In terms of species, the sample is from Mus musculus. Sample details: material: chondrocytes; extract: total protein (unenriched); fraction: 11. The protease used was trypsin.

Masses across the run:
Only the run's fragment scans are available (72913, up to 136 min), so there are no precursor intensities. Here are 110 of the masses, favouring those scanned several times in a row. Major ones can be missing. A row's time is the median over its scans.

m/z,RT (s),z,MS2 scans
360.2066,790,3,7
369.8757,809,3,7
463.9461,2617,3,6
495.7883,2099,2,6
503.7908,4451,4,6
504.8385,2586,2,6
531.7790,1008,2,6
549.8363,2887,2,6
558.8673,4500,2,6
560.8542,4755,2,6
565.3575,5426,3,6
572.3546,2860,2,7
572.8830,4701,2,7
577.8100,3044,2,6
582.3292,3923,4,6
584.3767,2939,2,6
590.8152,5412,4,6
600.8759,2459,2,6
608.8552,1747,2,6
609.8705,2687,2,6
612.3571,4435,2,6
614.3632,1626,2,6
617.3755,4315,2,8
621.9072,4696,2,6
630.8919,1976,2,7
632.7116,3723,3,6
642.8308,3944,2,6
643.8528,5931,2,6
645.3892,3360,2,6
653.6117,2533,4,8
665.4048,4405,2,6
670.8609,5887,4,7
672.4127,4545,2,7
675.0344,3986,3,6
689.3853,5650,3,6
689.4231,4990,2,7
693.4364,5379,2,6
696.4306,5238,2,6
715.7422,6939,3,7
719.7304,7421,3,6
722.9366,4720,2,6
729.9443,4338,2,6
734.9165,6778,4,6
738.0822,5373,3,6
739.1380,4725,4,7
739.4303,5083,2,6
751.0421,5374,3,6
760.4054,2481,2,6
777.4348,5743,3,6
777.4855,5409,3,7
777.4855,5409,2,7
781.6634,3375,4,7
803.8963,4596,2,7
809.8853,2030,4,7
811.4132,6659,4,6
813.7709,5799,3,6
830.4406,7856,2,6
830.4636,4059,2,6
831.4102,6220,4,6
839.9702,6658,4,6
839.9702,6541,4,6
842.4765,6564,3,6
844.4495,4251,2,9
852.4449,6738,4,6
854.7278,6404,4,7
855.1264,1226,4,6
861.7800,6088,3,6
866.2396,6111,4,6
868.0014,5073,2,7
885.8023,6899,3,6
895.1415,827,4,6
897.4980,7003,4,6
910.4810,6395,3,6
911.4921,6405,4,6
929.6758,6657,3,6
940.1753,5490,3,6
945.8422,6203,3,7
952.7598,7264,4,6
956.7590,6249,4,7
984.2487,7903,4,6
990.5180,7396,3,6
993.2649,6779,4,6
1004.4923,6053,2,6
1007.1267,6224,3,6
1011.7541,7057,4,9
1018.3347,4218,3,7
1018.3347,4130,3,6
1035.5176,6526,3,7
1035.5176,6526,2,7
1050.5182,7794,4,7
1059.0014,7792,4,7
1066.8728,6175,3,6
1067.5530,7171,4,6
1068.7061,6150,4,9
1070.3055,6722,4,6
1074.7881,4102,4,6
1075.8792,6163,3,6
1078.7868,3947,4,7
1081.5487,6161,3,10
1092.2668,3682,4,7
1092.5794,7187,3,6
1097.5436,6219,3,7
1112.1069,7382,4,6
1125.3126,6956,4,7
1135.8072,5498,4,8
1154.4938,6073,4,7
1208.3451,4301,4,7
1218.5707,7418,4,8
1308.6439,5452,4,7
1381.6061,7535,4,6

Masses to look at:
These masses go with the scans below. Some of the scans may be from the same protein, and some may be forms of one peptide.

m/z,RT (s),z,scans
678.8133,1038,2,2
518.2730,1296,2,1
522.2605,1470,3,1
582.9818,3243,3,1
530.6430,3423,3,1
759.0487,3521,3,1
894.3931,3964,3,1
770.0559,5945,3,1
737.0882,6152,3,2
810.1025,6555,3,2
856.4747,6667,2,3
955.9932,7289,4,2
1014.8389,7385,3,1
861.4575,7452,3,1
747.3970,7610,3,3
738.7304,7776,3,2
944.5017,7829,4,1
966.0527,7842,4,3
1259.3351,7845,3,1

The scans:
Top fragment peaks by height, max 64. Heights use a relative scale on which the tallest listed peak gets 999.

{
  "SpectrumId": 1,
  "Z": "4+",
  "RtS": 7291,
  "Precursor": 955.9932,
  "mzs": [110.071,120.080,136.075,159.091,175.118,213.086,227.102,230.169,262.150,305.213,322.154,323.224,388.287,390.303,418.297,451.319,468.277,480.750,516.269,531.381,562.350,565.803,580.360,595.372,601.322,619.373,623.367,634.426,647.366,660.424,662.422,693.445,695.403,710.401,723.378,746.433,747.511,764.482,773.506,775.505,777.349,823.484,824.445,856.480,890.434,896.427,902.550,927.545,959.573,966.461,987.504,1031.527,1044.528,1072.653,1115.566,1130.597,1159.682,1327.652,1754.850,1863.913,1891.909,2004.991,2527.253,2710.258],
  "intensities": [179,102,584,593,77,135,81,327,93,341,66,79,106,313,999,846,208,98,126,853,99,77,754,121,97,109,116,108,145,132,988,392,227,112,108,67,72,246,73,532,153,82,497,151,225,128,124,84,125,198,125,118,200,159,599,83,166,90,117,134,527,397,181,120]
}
Suggested sequence: (+304.21)-YLNEYGAPDAGGLEHIPLGWSYWYALEK(+304.21) 0.99
Protein: N-acetylglucosamine-6-sulfatase (Gns, Q8BFR4)
Labelled peaks: 451.319 is y(1); 580.360 is y(2); 1115.566 is b(7); 159.091 is Imm-W; 136.075 is Imm-Y; 1891.909 is b(15); 824.445 is b(4); 2004.991 is b(16); 693.445 is y(3); 305.213 is cleaved tag; 764.482 is y(4); 695.403 is b(3); 468.277 is b(1); 1044.528 is b(6); 2527.253 is b(21)-H2O; 110.071 is Imm-H; 213.086 is PD internal; 1863.913 is a(15); 987.504 is b(5); 1754.850 is b(14); 562.350 is y(2)-H2O; 1327.652 is b(9); 927.545 is y(5)
Another precursor seems to contribute: (+304.21)-SINPDEAVAYGAAVQAAILSGDK(+304.21) (3+, m/z 956.86): 619.373 is b(3); 623.367 is y(3); 710.401 is y(4); 823.484 is y(5); 1031.527 is b(7); 1130.597 is b(8)

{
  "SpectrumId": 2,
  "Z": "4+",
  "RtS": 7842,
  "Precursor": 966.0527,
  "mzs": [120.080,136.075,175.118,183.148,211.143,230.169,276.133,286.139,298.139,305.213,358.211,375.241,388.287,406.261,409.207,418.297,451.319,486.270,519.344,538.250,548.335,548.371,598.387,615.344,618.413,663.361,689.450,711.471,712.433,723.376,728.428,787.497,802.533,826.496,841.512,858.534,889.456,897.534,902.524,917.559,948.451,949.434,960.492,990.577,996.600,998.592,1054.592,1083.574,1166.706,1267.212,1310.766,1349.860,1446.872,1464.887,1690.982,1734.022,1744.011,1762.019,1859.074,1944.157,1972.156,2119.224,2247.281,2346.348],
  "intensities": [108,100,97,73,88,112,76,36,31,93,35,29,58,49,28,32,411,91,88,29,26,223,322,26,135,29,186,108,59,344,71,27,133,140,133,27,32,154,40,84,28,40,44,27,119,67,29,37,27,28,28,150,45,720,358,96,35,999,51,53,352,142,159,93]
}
Suggested sequence: (+304.21)-TIVAIN(+0.98)K(+304.21)DPEAPIFQVADYGIVADLFK(+304.21) 0.99
Protein: Electron transfer flavoprotein subunit alpha, mitochondrial (Etfa, Q99LC5)
Labelled peaks: 1762.019 is b(11); 1464.887 is b(8); 451.319 is y(1); 1690.982 is b(10); 1972.156 is b(13); 598.387 is y(2); 689.450 is b(4); 2247.281 is b(15); 897.534 is y(5); 1349.860 is b(7); 2119.224 is b(14); 826.496 is y(4); 618.413 is b(3); 802.533 is b(5); 996.600 is y(6); 711.471 is y(3); 120.080 is Imm-F; 136.075 is Imm-Y; 1734.022 is a(11); 305.213 is cleaved tag; 2346.348 is b(16); 486.270 is PIFQ internal; 211.143 is PI internal; 519.344 is b(2); 917.559 is b(6); 276.133 is FQ internal; 183.148 is PI-CO internal; 1944.157 is a(13); 1859.074 is b(12); 406.261 is b(1); 1446.872 is b(8)-H2O; 286.139 is VAD internal; 1744.011 is b(11)-H2O; 358.211 is PIF internal; 298.139 is PEA internal; 663.361 is N(+0.98)K(+304.21)D internal; 1166.706 is y(8); 548.335 is N(+0.98)K(+304.21) internal

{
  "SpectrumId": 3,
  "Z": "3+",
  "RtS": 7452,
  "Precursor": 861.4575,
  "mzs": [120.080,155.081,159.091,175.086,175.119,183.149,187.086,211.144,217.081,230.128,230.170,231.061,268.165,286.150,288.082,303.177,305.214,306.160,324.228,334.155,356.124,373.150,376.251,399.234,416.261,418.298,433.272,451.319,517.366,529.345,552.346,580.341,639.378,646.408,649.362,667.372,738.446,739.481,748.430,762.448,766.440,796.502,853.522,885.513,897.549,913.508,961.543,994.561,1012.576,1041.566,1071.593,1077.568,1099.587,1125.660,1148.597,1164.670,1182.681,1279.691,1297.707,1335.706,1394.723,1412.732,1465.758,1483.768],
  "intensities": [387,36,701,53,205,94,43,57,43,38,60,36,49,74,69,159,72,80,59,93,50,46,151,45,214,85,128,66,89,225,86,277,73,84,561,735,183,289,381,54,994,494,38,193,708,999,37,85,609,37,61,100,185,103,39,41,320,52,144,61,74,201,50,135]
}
Suggested sequence: (+304.21)-AGFSVFWADDGLDTGPILLQR 0.99
Protein: Mitochondrial 10-formyltetrahydrofolate dehydrogenase (Aldh1l2, Q8K009)
Labelled peaks: 913.508 is b(6); 766.440 is b(5); 667.372 is b(4); 897.549 is y(8); 159.091 is Imm-W; 1012.576 is y(9); 649.362 is y(12)^2; 796.502 is y(7); 120.080 is Imm-F; 748.430 is b(5)-H2O; 1182.681 is y(11); 739.481 is y(6); 580.341 is b(3); 529.345 is y(4); 416.261 is y(3); 175.119 is y(1); 1412.732 is y(13); 885.513 is a(6); 1099.587 is b(7); 738.446 is a(5); 303.177 is y(2); 376.251 is b(1); 1297.707 is y(12); 1483.768 is y(14); 433.272 is b(2); 1125.660 is y(10); 183.149 is PI-CO internal; 334.155 is FW internal; 552.346 is a(3); 994.561 is y(9)-H2O; 306.160 is FW-CO internal; 1394.723 is y(13)-H2O; 286.150 is y(2)-NH3; 639.378 is a(4); 305.214 is cleaved tag; 288.082 is DDG internal; 1071.593 is a(7); 324.228 is PIL internal; 211.144 is PI internal; 1279.691 is y(12)-H2O; 1465.758 is y(14)-H2O; 268.165 is GPI internal; 373.150 is WAD internal; 399.234 is y(3)-NH3; 217.081 is DT internal; 1164.670 is y(11)-H2O; 231.061 is DD internal; 155.081 is GP internal

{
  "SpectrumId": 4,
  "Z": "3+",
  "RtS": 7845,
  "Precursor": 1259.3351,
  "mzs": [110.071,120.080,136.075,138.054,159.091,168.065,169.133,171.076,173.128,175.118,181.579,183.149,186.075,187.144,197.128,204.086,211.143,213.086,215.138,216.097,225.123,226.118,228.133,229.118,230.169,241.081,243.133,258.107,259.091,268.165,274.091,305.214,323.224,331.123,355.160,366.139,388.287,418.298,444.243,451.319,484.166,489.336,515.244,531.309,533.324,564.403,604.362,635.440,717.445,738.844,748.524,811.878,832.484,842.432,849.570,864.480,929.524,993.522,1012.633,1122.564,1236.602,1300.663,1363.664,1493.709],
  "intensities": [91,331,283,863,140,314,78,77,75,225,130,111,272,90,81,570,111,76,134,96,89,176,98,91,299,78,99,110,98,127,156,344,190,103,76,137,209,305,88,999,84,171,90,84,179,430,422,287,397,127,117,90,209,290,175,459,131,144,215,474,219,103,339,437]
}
Suggested sequence: (+304.21)-LADLM(+15.99)EENQEELATIEALDSGAVYTLALK(+304.21) with an M+1 precursor 0.99
Protein: Mitochondrial 10-formyltetrahydrofolate dehydrogenase (Aldh1l2, Q8K009)
Labelled peaks: 451.319 is y(1); 1122.564 is b(7); 864.480 is b(5); 1493.709 is b(10); 564.403 is y(2); 604.362 is b(3); 717.445 is b(4); 305.214 is cleaved tag; 418.298 is b(1); 635.440 is y(3); 136.075 is Imm-Y; 1236.602 is b(8); 1012.633 is y(6); 849.570 is y(5); 489.336 is b(2); 993.522 is b(6); 215.138 is TI internal; 929.524 is b(6)-CH4SO; 748.524 is y(4); 258.107 is QE internal; 1300.663 is b(9)-CH4SO; 331.123 is DSGA internal; 243.133 is EL internal; 259.091 is EE internal; 228.133 is GAV internal; 216.097 is SGA internal; 229.118 is DL internal; 187.144 is TI-CO internal; 225.123 is EL-H2O internal; 197.128 is TI-H2O internal; 241.081 is EE-H2O internal

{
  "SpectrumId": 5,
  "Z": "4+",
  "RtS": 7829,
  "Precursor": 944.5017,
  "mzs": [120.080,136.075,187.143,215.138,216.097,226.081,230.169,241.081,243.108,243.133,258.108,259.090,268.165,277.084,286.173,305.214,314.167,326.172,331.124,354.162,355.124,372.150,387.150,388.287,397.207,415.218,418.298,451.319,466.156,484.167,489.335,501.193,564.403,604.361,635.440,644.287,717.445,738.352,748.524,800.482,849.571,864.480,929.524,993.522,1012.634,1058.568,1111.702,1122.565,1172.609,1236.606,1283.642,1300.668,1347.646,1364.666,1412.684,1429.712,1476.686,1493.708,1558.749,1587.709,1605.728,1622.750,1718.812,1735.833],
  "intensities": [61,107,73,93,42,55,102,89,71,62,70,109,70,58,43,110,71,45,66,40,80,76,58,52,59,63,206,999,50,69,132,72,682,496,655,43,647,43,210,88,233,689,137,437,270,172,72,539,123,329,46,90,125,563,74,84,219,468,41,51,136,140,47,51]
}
Suggested sequence: (+304.21)-LADLM(+15.99)EENQEELATIEALDSGAVYTLALK(+304.21) 0.99
Protein: Mitochondrial 10-formyltetrahydrofolate dehydrogenase (Aldh1l2, Q8K009)
Labelled peaks: 451.319 is y(1); 864.480 is b(5); 564.403 is y(2); 635.440 is y(3); 717.445 is b(4); 1364.666 is b(9); 1122.565 is b(7); 604.361 is b(3); 1493.708 is b(10); 993.522 is b(6); 1236.606 is b(8); 1012.634 is y(6); 849.571 is y(5); 1476.686 is b(10)-NH3; 748.524 is y(4); 418.298 is b(1); 1058.568 is b(7)-CH4SO; 1622.750 is b(11); 929.524 is b(6)-CH4SO; 1605.728 is b(11)-NH3; 489.335 is b(2); 1347.646 is b(9)-NH3; 1172.609 is b(8)-CH4SO; 305.214 is cleaved tag; 259.090 is EE internal; 136.075 is Imm-Y; 215.138 is TI internal; 1300.668 is b(9)-CH4SO; 241.081 is EE-H2O internal; 800.482 is b(5)-CH4SO; 1429.712 is b(10)-CH4SO; 372.150 is ENQ internal; 187.143 is TI-CO internal; 1111.702 is y(7); 501.193 is EENQ internal; 243.108 is NQ internal; 268.165 is LAT-H2O internal; 258.108 is QE internal; 331.124 is DSGA internal; 415.218 is ELAT internal; 243.133 is EL internal; 277.084 is M(+15.99)E internal; 387.150 is QEE internal; 1735.833 is b(12); 1718.812 is b(12)-NH3; 286.173 is LAT internal; 216.097 is SGA internal; 1558.749 is b(11)-CH4SO

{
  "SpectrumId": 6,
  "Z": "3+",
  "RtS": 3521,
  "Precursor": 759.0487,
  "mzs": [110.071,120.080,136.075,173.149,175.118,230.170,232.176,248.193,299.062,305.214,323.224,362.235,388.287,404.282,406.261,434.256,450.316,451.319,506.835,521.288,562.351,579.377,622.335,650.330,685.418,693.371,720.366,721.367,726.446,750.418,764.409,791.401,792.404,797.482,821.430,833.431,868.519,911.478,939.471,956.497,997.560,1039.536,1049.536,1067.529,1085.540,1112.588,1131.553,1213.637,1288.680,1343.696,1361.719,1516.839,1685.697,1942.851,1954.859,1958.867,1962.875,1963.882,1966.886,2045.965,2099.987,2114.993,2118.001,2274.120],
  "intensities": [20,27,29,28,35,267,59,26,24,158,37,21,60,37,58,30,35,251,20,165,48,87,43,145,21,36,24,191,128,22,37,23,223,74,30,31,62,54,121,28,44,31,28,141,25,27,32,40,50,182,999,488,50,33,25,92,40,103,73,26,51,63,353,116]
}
Suggested sequence: (+304.21)-GTSFEAAATSGGSASSEK(+304.21) with a sodium ion in place of a proton (+21.982 Da) (unlocalised) 0.30; alternatively anything else 0.70
Protein: Electron transfer flavoprotein subunit alpha, mitochondrial (Etfa, Q99LC5), if the peptide is right
Labelled peaks: 451.319 is y(1); 305.214 is cleaved tag; 1039.536 is b(8); 120.080 is Imm-F; 362.235 is b(1)

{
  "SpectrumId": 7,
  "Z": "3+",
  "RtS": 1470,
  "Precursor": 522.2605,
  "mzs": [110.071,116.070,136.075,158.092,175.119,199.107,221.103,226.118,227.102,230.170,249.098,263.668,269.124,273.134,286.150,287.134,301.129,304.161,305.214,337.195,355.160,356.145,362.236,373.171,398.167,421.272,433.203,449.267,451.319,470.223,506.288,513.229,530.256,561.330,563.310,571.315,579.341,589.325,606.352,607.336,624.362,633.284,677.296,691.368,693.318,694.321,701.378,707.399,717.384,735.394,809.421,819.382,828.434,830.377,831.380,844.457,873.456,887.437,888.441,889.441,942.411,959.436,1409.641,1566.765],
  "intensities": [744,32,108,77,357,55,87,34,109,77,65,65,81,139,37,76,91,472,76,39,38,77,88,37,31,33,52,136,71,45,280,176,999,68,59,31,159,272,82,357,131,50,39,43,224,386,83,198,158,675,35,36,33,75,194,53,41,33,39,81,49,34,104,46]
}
Suggested sequence: (+304.21)-GSGTQHYPEER 0.99
Protein: SAFB-like transcription modulator (Sltm, Q8CH25)
Labelled peaks: 530.256 is y(4); 110.071 is Imm-H; 735.394 is b(5); 304.161 is y(2); 607.336 is b(4); 175.119 is y(1); 506.288 is b(3); 589.325 is b(4)-H2O; 693.318 is y(5); 707.399 is a(5); 513.229 is y(4)-NH3; 579.341 is a(4); 717.384 is b(5)-H2O; 273.134 is HY-CO internal; 449.267 is b(2); 227.102 is PE internal; 136.075 is Imm-Y; 301.129 is HY internal; 362.236 is b(1); 356.145 is PEE internal; 158.092 is y(1)-NH3; 287.134 is y(2)-NH3; 305.214 is cleaved tag; 830.377 is y(6); 199.107 is PE-CO internal; 433.203 is y(3); 286.150 is y(2)-H2O; 421.272 is a(2)

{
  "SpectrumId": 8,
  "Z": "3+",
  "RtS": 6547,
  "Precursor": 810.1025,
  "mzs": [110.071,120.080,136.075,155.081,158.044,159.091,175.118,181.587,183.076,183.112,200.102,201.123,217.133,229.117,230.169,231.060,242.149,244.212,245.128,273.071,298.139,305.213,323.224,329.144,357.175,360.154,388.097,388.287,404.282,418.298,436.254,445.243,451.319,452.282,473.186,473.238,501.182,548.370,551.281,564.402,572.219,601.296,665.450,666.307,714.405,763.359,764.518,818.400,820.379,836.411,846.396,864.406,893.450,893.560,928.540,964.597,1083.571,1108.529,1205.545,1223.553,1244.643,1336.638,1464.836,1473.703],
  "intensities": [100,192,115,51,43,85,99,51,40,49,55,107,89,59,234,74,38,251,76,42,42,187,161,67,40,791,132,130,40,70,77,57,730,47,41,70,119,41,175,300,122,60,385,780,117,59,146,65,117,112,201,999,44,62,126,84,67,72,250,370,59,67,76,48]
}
Suggested sequence: (+304.21)-MDDPTPFDIQAEVTLK(+304.21) 0.99
Protein: Carbonyl reductase [NADPH] 3 (Cbr3, Q8K354)
Labelled peaks: 864.406 is b(5); 360.154 is PFD internal; 666.307 is b(3); 451.319 is y(1); 665.450 is y(3); 1223.553 is b(8); 564.402 is y(2); 1205.545 is b(8)-H2O; 846.396 is b(5)-H2O; 120.080 is Imm-F; 305.213 is cleaved tag; 551.281 is b(2); 764.518 is y(4); 836.411 is a(5); 201.123 is VT internal; 217.133 is PF-CO internal; 964.597 is y(6); 436.254 is b(1); 245.128 is PF internal; 231.060 is DD internal; 1108.529 is b(7); 473.238 is PFDI internal; 329.144 is QAE internal; 1336.638 is b(9); 893.560 is y(5); 601.296 is PFDIQ internal; 763.359 is b(4); 229.117 is DI internal; 200.102 is QA internal; 183.112 is VT-H2O internal; 357.175 is DIQ internal; 242.149 is IQ internal

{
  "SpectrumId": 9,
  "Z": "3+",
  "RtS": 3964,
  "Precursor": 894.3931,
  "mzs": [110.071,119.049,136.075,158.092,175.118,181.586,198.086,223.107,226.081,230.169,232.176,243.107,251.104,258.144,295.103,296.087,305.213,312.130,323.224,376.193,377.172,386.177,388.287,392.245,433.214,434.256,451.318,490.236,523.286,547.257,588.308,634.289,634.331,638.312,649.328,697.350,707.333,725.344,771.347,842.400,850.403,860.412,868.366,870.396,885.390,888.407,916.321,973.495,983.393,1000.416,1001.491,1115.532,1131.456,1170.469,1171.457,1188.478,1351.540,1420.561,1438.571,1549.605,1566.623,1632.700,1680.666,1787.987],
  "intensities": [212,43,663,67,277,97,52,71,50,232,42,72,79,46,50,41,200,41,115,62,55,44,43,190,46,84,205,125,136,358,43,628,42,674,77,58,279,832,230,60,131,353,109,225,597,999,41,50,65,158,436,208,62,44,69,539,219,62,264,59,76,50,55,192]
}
Suggested sequence: (+304.21)-SMDSYLNQSYGMDNHSGGGGGSR 0.99
Protein: DBIRD complex subunit ZNF326 (Znf326, O88291)
Labelled peaks: 888.407 is b(5); 725.344 is b(4); 638.312 is b(3); 136.075 is Imm-Y; 634.289 is y(8); 885.390 is y(10); 1188.478 is y(13); 1001.491 is b(6); 547.257 is y(7); 860.412 is a(5); 707.333 is b(4)-H2O; 175.118 is y(1); 1438.571 is y(15); 771.347 is y(9); 870.396 is b(5)-H2O; 1351.540 is y(14); 110.071 is Imm-H; 1115.532 is b(7); 305.213 is cleaved tag; 392.245 is b(1); 1000.416 is y(11); 523.286 is b(2); 490.236 is y(6); 868.366 is y(10)-NH3; 251.104 is SY internal; 1566.623 is y(16); 243.107 is NQ internal; 223.107 is SY-CO internal; 1171.457 is y(13)-NH3; 158.092 is y(1)-NH3; 983.393 is y(11)-NH3; 1420.561 is y(15)-H2O; 1131.456 is y(12); 376.193 is y(4); 1549.605 is y(16)-NH3; 697.350 is a(4); 1680.666 is y(17); 377.172 is y(9)-H2O^2; 973.495 is a(6); 433.214 is y(5); 386.177 is y(9)^2; 1170.469 is y(13)-H2O

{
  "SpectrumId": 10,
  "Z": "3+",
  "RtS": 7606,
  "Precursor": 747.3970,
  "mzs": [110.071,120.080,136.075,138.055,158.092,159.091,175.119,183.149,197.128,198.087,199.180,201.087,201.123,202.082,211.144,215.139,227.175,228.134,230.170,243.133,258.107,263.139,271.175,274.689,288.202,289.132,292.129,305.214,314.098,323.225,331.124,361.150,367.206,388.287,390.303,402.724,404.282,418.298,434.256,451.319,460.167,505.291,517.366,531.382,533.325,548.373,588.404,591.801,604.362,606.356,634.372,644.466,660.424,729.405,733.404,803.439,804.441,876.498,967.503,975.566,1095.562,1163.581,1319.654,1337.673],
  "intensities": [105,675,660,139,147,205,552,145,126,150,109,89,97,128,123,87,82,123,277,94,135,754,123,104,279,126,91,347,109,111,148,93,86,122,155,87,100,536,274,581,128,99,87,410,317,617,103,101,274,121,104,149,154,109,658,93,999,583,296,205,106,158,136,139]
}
Suggested sequence: (+304.21)-EVAEAYQSVGAELNVLPF 0.90
Protein: Mitochondrial 10-formyltetrahydrofolate dehydrogenase (Aldh1l2, Q8K009)
Labelled peaks: 804.441 is b(5); 263.139 is y(2); 120.080 is Imm-F; 136.075 is Imm-Y; 733.404 is b(4); 305.214 is cleaved tag; 533.325 is b(2); 967.503 is b(6); 604.362 is b(3); 434.256 is b(1); 258.107 is GAE internal; 228.134 is VGA internal; 1095.562 is b(7)

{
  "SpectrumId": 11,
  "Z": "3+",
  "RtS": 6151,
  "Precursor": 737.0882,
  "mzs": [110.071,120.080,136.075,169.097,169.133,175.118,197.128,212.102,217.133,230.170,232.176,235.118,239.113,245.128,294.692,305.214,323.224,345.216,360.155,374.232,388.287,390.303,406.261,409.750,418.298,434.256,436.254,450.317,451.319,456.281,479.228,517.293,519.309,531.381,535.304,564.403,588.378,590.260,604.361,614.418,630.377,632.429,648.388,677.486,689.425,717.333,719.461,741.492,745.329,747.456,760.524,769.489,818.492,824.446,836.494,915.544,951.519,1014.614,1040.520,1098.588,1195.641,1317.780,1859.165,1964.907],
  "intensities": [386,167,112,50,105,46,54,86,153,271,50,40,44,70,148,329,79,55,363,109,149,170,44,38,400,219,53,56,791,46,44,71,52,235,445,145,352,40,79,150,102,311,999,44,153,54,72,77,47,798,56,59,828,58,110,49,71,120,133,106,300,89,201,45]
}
Suggested sequence: (+304.21)-ETIVAPVPFDFTHK(+304.21) 0.99
Protein: Elongation factor G, mitochondrial (Gfm1, Q8K0D5)
Labelled peaks: 648.388 is b(3); 818.492 is b(5); 747.456 is b(4); 451.319 is y(1); 535.304 is b(2); 110.071 is Imm-H; 360.155 is PFD internal; 588.378 is y(2); 305.214 is cleaved tag; 1195.641 is y(7); 434.256 is b(1); 120.080 is Imm-F; 689.425 is y(3); 217.133 is PF-CO internal; 294.692 is y(2)^2; 1014.614 is b(7); 836.494 is y(4); 1098.588 is y(6); 169.133 is PV-CO internal; 630.377 is b(3)-H2O; 719.461 is a(4); 517.293 is b(2)-H2O; 951.519 is y(5); 245.128 is PF internal; 345.216 is y(3)^2; 197.128 is PV internal; 169.097 is AP internal; 915.544 is b(6); 745.329 is PFDFTH internal; 406.261 is a(1); 239.113 is TH internal; 409.750 is y(4)-H2O^2

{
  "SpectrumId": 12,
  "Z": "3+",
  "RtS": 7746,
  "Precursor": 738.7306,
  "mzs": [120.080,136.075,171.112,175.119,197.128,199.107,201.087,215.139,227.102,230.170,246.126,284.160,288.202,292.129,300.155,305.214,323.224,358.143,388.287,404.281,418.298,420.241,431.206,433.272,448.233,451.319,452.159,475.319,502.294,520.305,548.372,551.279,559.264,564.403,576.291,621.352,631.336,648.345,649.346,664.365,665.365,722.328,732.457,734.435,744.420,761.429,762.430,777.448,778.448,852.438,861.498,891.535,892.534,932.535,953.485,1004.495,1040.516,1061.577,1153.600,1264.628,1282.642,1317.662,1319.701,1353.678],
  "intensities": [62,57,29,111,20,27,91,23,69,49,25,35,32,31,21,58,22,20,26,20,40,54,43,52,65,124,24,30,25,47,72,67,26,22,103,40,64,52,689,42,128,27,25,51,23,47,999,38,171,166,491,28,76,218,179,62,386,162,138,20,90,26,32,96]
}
Suggested sequence: (+304.21)-GASELVAELSTLYQC(+57.02)IR 0.99
Protein: Negative elongation factor D (Nelfcd, Q922L6)
Labelled peaks: 762.430 is b(5); 649.346 is b(4); 861.498 is b(6); 1040.516 is y(8); 932.535 is b(7); 953.485 is y(7); 852.438 is y(6); 1061.577 is b(8); 1153.600 is y(9); 175.119 is y(1); 576.291 is y(4); 1353.678 is y(11); 201.087 is AE internal; 1282.642 is y(10); 448.233 is y(3); 631.336 is b(4)-H2O; 305.214 is cleaved tag; 136.075 is Imm-Y; 433.272 is b(2); 734.435 is a(5); 520.305 is b(3); 431.206 is y(3)-NH3; 621.352 is a(4); 288.202 is y(2); 292.129 is YQ internal; 171.112 is VA internal; 722.328 is y(5)-NH3; 559.264 is y(4)-NH3; 502.294 is b(3)-H2O; 452.159 is YQC(+57.02) internal; 215.139 is TL internal; 744.420 is b(5)-H2O; 300.155 is VAE internal; 1264.628 is y(10)-H2O; 197.128 is TL-H2O internal

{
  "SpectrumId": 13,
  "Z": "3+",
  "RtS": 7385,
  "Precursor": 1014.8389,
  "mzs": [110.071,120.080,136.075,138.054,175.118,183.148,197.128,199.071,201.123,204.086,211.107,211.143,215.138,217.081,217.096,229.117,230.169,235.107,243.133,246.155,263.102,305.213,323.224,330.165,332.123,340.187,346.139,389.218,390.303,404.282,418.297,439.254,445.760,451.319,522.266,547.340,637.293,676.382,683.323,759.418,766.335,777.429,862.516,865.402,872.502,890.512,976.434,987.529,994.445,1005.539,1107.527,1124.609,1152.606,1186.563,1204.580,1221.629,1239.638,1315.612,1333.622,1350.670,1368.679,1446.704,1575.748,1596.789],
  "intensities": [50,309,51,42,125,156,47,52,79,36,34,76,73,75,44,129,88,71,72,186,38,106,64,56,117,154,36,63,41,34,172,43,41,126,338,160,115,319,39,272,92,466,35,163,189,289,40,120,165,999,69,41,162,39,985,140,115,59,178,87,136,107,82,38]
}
Suggested sequence: (+304.21)-LEETLDFSEVELEPIEVEDFEAR 0.99
Protein: E3 ubiquitin-protein ligase AMFR (Amfr, Q9R049)
Labelled peaks: 1005.539 is b(6); 1204.580 is y(10); 777.429 is b(4); 522.266 is y(4); 676.382 is b(3); 120.080 is Imm-F; 890.512 is b(5); 759.418 is b(4)-H2O; 872.502 is b(5)-H2O; 246.155 is y(2); 1333.622 is y(11); 418.297 is b(1); 994.445 is y(8); 865.402 is y(7); 1152.606 is b(7); 547.340 is b(2); 183.148 is PI-CO internal; 340.187 is LEP internal; 1221.629 is b(8)-H2O; 1368.679 is b(9); 229.117 is LD internal; 175.118 is y(1); 987.529 is b(6)-H2O; 1239.638 is b(8); 637.293 is y(5); 1446.704 is y(12); 305.213 is cleaved tag; 766.335 is y(6); 1350.670 is b(9)-H2O; 1575.748 is y(13); 201.123 is LD-CO internal; 211.143 is PI internal; 217.081 is SE internal; 215.138 is TL internal; 243.133 is EL internal; 235.107 is FS internal; 1107.527 is y(9); 1315.612 is y(11)-H2O; 330.165 is TLD internal; 199.071 is SE-H2O internal; 197.128 is TL-H2O internal; 217.096 is FS-H2O internal; 439.254 is PIEV internal; 1124.609 is a(7); 390.303 is a(1); 976.434 is y(8)-H2O; 683.323 is PIEVED internal; 1186.563 is y(10)-H2O; 263.102 is DF internal; 1596.789 is b(11); 862.516 is a(5)

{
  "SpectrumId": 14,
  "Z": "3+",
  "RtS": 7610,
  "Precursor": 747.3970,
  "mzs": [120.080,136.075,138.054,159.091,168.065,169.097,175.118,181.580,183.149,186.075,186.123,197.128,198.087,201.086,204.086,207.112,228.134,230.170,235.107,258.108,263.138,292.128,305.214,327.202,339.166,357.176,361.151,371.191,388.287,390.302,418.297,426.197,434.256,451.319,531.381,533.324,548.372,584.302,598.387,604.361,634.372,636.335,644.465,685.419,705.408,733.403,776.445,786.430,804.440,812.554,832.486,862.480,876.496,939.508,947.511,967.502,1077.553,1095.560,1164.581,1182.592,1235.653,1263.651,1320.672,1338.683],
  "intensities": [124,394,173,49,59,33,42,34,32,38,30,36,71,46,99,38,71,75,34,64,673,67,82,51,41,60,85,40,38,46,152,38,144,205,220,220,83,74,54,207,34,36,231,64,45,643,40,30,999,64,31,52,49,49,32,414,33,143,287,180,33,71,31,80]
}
Same precursor as scan 10 and at about the same time. The peaks in common include that scan's b(1), b(2), b(3), b(4), b(5), b(6), b(7) and y(2).
Suggested sequence: (+304.21)-EVAEAYQSVGAELNVLPF 0.99
Protein: Mitochondrial 10-formyltetrahydrofolate dehydrogenase (Aldh1l2, Q8K009)
Labelled peaks: 804.440 is b(5); 263.138 is y(2); 733.403 is b(4); 967.502 is b(6); 136.075 is Imm-Y; 1164.581 is b(8)-H2O; 533.324 is b(2); 604.361 is b(3); 1182.592 is b(8); 434.256 is b(1); 1095.560 is b(7); 120.080 is Imm-F; 305.214 is cleaved tag; 1338.683 is b(10); 228.134 is LN internal; 1263.651 is b(9)-H2O; 292.128 is YQ internal; 258.108 is GAE internal; 357.176 is ELN internal; 327.202 is LNV internal; 939.508 is a(6); 201.086 is AE internal; 705.408 is a(4); 339.166 is ELN-H2O internal; 371.191 is VAEA internal; 776.445 is a(5); 207.112 is AY-CO internal; 235.107 is AY internal; 1077.553 is b(7)-H2O; 1320.672 is b(10)-H2O; 786.430 is b(5)-H2O

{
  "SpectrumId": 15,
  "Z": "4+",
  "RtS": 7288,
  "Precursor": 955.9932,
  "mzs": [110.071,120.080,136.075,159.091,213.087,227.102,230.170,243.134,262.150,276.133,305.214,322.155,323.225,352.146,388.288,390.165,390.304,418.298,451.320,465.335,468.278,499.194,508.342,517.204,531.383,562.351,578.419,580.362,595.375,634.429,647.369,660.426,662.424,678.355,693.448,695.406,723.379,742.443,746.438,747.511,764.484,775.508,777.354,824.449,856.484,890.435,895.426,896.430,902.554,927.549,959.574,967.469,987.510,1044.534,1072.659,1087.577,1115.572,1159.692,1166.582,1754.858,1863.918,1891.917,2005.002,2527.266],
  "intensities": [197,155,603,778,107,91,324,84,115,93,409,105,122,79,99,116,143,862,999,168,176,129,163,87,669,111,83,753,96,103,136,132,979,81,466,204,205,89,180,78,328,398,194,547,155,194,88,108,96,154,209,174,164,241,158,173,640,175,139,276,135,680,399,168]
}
The same precursor as scan 1 and at about the same time. The peaks in common include scan 1's b(14), b(15), b(16), y(1), y(2), y(3), y(4) and y(5).
Suggested sequence: (+304.21)-YLNEYGAPDAGGLEHIPLGWSYWYALEK(+304.21) 0.99
Protein: N-acetylglucosamine-6-sulfatase (Gns, Q8BFR4)
Labelled peaks: 451.320 is y(1); 159.091 is Imm-W; 580.362 is y(2); 1891.917 is b(15); 1115.572 is b(7); 136.075 is Imm-Y; 824.449 is b(4); 693.448 is y(3); 305.214 is cleaved tag; 2005.002 is b(16); 764.484 is y(4); 1754.858 is b(14); 1044.534 is b(6); 695.406 is b(3); 110.071 is Imm-H; 468.278 is b(1); 1087.577 is a(7); 2527.266 is b(21)-H2O; 987.510 is b(5); 927.549 is y(5); 1863.918 is a(15); 562.351 is y(2)-H2O; 213.087 is PD internal; 243.134 is LE internal

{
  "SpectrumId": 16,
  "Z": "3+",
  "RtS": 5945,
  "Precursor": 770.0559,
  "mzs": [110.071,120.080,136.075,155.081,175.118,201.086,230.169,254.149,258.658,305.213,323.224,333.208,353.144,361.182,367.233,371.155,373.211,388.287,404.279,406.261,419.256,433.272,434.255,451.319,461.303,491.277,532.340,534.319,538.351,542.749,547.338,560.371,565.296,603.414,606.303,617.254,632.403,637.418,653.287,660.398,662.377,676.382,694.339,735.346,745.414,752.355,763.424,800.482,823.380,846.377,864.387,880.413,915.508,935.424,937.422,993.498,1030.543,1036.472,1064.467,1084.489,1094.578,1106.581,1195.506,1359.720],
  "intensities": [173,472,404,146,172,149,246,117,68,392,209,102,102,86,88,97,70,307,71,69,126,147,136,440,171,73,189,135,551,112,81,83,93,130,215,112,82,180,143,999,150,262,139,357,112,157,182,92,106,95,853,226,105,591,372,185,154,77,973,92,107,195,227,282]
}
Suggested sequence: (+304.21)-GEDEEAEMVVDYVSK(+304.21) 0.99
Protein: Mitochondrial 10-formyltetrahydrofolate dehydrogenase (Aldh1l2, Q8K009)
Labelled peaks: 1064.467 is b(7); 864.387 is b(5); 935.424 is b(6); 538.351 is y(2); 451.319 is y(1); 136.075 is Imm-Y; 305.213 is cleaved tag; 735.346 is b(4); 1195.506 is b(8); 606.303 is b(3); 637.418 is y(3); 915.508 is y(5); 846.377 is b(5)-H2O; 800.482 is y(4); 1036.472 is a(7); 491.277 is b(2)

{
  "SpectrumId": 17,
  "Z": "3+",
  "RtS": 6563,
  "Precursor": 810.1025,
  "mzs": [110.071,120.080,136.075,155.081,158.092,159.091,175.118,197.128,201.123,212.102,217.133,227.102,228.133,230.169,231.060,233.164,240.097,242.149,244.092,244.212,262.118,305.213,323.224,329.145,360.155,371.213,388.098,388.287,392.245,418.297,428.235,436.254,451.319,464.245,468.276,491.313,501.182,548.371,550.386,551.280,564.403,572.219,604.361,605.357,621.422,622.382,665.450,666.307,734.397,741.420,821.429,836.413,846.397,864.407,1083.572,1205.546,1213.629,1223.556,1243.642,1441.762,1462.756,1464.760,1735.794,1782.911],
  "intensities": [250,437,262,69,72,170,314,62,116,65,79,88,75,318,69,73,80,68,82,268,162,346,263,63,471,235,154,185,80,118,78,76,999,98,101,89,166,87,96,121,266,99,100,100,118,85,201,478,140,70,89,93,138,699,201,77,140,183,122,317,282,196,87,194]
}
The same precursor as scan 8 and at about the same time. Recurring here: scan 8's b(1), b(2), b(3), b(5), b(8), y(1), y(2) and y(3).
Suggested sequence: (+304.21)-MDDPTPFDIQAEVTLK(+304.21) 0.99
Protein: Carbonyl reductase [NADPH] 3 (Cbr3, Q8K354)
Labelled peaks: 451.319 is y(1); 864.407 is b(5); 666.307 is b(3); 360.155 is PFD internal; 120.080 is Imm-F; 305.213 is cleaved tag; 564.403 is y(2); 665.450 is y(3); 1223.556 is b(8); 846.397 is b(5)-H2O; 551.280 is b(2); 836.413 is a(5); 1205.546 is b(8)-H2O; 436.254 is b(1); 329.145 is QAE internal

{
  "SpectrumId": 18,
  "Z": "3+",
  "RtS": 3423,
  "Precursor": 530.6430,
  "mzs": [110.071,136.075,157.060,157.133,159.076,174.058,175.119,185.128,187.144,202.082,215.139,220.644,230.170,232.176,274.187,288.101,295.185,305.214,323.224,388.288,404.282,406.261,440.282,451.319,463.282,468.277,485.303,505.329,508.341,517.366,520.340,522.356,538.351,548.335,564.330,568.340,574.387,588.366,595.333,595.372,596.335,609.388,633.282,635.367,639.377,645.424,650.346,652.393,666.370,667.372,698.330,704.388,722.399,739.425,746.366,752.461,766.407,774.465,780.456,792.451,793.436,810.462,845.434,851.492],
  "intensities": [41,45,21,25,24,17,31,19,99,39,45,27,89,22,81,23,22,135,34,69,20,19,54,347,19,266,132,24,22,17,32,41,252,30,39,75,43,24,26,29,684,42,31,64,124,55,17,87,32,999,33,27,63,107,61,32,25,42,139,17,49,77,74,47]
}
Suggested sequence: (+304.21)-YQAIASNSK(+304.21) 0.99
Protein: Erlin-1 (Erlin1, Q91X78)
Labelled peaks: 667.372 is b(3); 596.335 is b(2); 451.319 is y(1); 468.277 is b(1); 538.351 is y(2); 780.456 is b(4); 305.214 is cleaved tag; 639.377 is a(3); 739.425 is y(4); 652.393 is y(3); 810.462 is y(5); 568.340 is a(2); 635.367 is y(3)-NH3; 722.399 is y(4)-NH3; 440.282 is a(1); 793.436 is y(5)-NH3; 851.492 is b(5); 136.075 is Imm-Y; 202.082 is SN internal; 520.340 is y(2)-H2O; 752.461 is a(4); 157.133 is AI-CO internal; 159.076 is AS internal; 185.128 is AI internal; 650.346 is b(3)-NH3; 792.451 is y(5)-H2O

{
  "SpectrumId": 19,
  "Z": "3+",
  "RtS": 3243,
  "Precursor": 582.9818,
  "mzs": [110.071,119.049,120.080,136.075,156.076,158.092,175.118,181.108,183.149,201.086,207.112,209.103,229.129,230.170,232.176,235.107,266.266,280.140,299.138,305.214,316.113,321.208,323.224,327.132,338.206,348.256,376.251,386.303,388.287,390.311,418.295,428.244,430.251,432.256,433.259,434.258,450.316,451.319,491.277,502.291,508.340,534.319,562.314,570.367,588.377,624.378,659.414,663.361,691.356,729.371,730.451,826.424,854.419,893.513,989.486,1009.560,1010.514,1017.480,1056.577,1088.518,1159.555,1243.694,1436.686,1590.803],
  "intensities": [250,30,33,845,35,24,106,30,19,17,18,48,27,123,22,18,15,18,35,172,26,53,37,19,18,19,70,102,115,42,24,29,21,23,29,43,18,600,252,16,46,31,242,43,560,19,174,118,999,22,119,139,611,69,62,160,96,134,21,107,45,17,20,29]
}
Suggested sequence: (+304.21)-ADAEYYAAHK(+304.21) 0.99
Protein: Erlin-1 (Erlin1, Q91X78)
Labelled peaks: 691.356 is b(4); 136.075 is Imm-Y; 854.419 is b(5); 451.319 is y(1); 588.377 is y(2); 491.277 is b(2); 110.071 is Imm-H; 562.314 is b(3); 659.414 is y(3); 305.214 is cleaved tag; 826.424 is a(5); 1017.480 is b(6); 730.451 is y(4); 663.361 is a(4); 1088.518 is b(7); 376.251 is b(1); 893.513 is y(5); 989.486 is a(6); 209.103 is AH internal; 1159.555 is b(8); 570.367 is y(2)-H2O; 299.138 is YY-CO internal; 534.319 is a(3); 181.108 is AH-CO internal; 316.113 is DAE internal; 1056.577 is y(6); 327.132 is YY internal; 348.256 is a(1); 280.140 is AAH internal; 207.112 is YA-CO internal; 235.107 is YA internal; 201.086 is AE internal

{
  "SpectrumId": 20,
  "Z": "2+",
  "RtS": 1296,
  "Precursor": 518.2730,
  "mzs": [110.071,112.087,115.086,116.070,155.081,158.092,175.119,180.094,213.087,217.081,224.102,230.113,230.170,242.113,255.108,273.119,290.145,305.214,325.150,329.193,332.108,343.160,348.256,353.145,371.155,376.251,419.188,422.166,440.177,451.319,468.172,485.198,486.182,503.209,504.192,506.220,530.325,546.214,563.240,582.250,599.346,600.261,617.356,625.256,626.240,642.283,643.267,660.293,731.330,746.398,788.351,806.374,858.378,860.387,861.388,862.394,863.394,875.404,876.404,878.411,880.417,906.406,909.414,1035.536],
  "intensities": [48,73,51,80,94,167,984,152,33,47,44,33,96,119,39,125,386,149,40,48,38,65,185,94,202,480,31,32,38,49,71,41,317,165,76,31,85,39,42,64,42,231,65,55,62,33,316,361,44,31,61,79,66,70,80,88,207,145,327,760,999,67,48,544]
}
Suggested sequence: (+304.21)-APGSEDR 0.99
Protein: Microtubule-associated protein 1A (Map1a, Q9QYR6)
Labelled peaks: 175.119 is y(1); 1035.536 is prec; 376.251 is b(1); 290.145 is y(2); 660.293 is y(6); 486.182 is PGSED internal; 643.267 is y(6)-NH3; 371.155 is PGSE internal; 348.256 is a(1); 158.092 is y(1)-NH3; 305.214 is cleaved tag; 273.119 is y(2)-NH3; 242.113 is PGS internal; 530.325 is b(3); 112.087 is Imm-R-NH3; 617.356 is b(4); 224.102 is PGS-H2O internal; 563.240 is y(5); 599.346 is b(4)-H2O; 546.214 is y(5)-NH3; 332.108 is SED internal; 642.283 is y(6)-H2O; 746.398 is b(5); 419.188 is y(3); 506.220 is y(4)

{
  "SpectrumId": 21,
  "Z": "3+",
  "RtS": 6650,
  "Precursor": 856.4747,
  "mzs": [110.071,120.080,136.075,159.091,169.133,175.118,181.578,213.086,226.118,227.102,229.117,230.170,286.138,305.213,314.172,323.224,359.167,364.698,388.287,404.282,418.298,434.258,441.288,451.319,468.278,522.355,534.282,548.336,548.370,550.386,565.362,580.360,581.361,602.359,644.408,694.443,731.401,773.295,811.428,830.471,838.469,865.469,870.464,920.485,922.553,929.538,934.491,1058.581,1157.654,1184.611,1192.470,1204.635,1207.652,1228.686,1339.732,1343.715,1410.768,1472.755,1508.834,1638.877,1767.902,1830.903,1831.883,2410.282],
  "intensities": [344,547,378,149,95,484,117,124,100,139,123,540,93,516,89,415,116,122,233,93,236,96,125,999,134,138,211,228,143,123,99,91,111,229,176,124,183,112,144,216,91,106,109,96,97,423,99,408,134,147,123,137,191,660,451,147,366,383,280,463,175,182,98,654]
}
Suggested sequence: (+304.21)-K(+304.21)GSVDEDAVEVVELLNSR 0.99
Protein: tRNA wybutosine-synthesizing protein 3 homolog (Tyw3, Q8BSA9)
Labelled peaks: 1228.686 is y(11); 305.213 is cleaved tag; 175.118 is y(1); 1638.877 is b(10); 1339.732 is b(7); 929.538 is y(8); 1058.581 is y(9); 1472.755 is y(13); 1410.768 is b(8); 602.359 is y(5); 548.336 is b(5)^2; 830.471 is y(7); 731.401 is y(6); 1830.903 is y(17); 1343.715 is y(12); 811.428 is b(10)-NH3^2; 1157.654 is y(10); 441.288 is b(3)^2; 359.167 is y(3)-NH3; 286.138 is DAV internal

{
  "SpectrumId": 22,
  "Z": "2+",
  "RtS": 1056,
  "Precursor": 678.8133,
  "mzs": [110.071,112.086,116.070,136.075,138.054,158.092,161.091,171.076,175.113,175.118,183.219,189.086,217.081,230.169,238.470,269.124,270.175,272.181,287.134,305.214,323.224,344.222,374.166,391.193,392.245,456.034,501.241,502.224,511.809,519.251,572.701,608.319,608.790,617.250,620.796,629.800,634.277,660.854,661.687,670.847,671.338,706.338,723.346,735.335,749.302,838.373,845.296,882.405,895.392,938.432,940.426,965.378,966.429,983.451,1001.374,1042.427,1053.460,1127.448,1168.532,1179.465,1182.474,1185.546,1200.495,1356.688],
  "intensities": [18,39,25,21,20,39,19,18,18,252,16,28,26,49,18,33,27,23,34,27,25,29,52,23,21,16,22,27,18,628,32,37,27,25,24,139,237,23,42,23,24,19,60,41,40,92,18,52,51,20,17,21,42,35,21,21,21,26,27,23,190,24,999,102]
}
Suggested sequence: (+304.21)-SSEDDGASER 0.99
Protein: E3 ubiquitin-protein ligase AMFR (Amfr, Q9R049)
Labelled peaks: 519.251 is y(5); 175.118 is y(1); 634.277 is y(6); 838.373 is b(5); 723.346 is b(4); 374.166 is y(3)-NH3; 895.392 is b(6); 966.429 is b(7); 749.302 is y(7); 112.086 is Imm-R-NH3; 158.092 is y(1)-NH3; 608.319 is b(3); 287.134 is y(2)-NH3; 189.086 is SE-CO internal; 502.224 is y(5)-NH3; 305.214 is cleaved tag; 217.081 is SE internal; 617.250 is y(6)-NH3; 391.193 is y(3); 501.241 is y(5)-H2O; 965.378 is y(9); 1053.460 is b(8); 392.245 is b(1); 938.432 is a(7)

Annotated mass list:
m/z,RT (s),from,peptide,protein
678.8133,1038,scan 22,(+304.21)-SSEDDGASER,Amfr
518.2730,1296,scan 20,(+304.21)-APGSEDR,Map1a
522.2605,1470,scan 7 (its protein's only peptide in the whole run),(+304.21)-GSGTQHYPEER,Sltm (rests on one peptide)
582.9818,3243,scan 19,(+304.21)-ADAEYYAAHK(+304.21),Erlin1
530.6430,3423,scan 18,(+304.21)-YQAIASNSK(+304.21),Erlin1
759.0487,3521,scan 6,(+304.21)-GTSFEAAATSGGSASSEK(+304.21) + a sodium ion in place of a proton (+21.982 Da) (site open) (only a guess),"Etfa, if the peptide is right"
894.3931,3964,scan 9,(+304.21)-SMDSYLNQSYGMDNHSGGGGGSR,Znf326
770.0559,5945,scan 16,(+304.21)-GEDEEAEMVVDYVSK(+304.21),Aldh1l2
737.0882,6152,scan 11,(+304.21)-ETIVAPVPFDFTHK(+304.21),Gfm1
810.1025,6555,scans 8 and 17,(+304.21)-MDDPTPFDIQAEVTLK(+304.21),Cbr3
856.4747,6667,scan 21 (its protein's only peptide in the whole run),(+304.21)-K(+304.21)GSVDEDAVEVVELLNSR,Tyw3 (rests on one peptide)
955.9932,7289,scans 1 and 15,(+304.21)-YLNEYGAPDAGGLEHIPLGWSYWYALEK(+304.21),Gns
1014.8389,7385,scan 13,(+304.21)-LEETLDFSEVELEPIEVEDFEAR,Amfr
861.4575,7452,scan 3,(+304.21)-AGFSVFWADDGLDTGPILLQR,Aldh1l2
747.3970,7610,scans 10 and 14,(+304.21)-EVAEAYQSVGAELNVLPF,Aldh1l2
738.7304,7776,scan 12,(+304.21)-GASELVAELSTLYQC(+57.02)IR,Nelfcd
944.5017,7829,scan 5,(+304.21)-LADLM(+15.99)EENQEELATIEALDSGAVYTLALK(+304.21),Aldh1l2
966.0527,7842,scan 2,(+304.21)-TIVAIN(+0.98)K(+304.21)DPEAPIFQVADYGIVADLFK(+304.21),Etfa
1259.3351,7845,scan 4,(+304.21)-LADLM(+15.99)EENQEELATIEALDSGAVYTLALK(+304.21) with an M+1 precursor,Aldh1l2

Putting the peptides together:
- Scans 3, 4, 5, 10, 14 and 16: 4 peptides of Mitochondrial 10-formyltetrahydrofolate dehydrogenase (Aldh1l2, Q8K009). These scans cover residues 90-107, 152-172, 418-432 and 513-541 of its 923 residues.
- Scans 13 and 22: 2 peptides of E3 ubiquitin-protein ligase AMFR (Amfr, Q9R049). These scans cover residues 545-567 and 601-610 of its 643 residues.
- Scans 18 and 19: 2 peptides of Erlin-1 (Erlin1, Q91X78). These scans cover residues 260-269 and 288-296 of its 348 residues.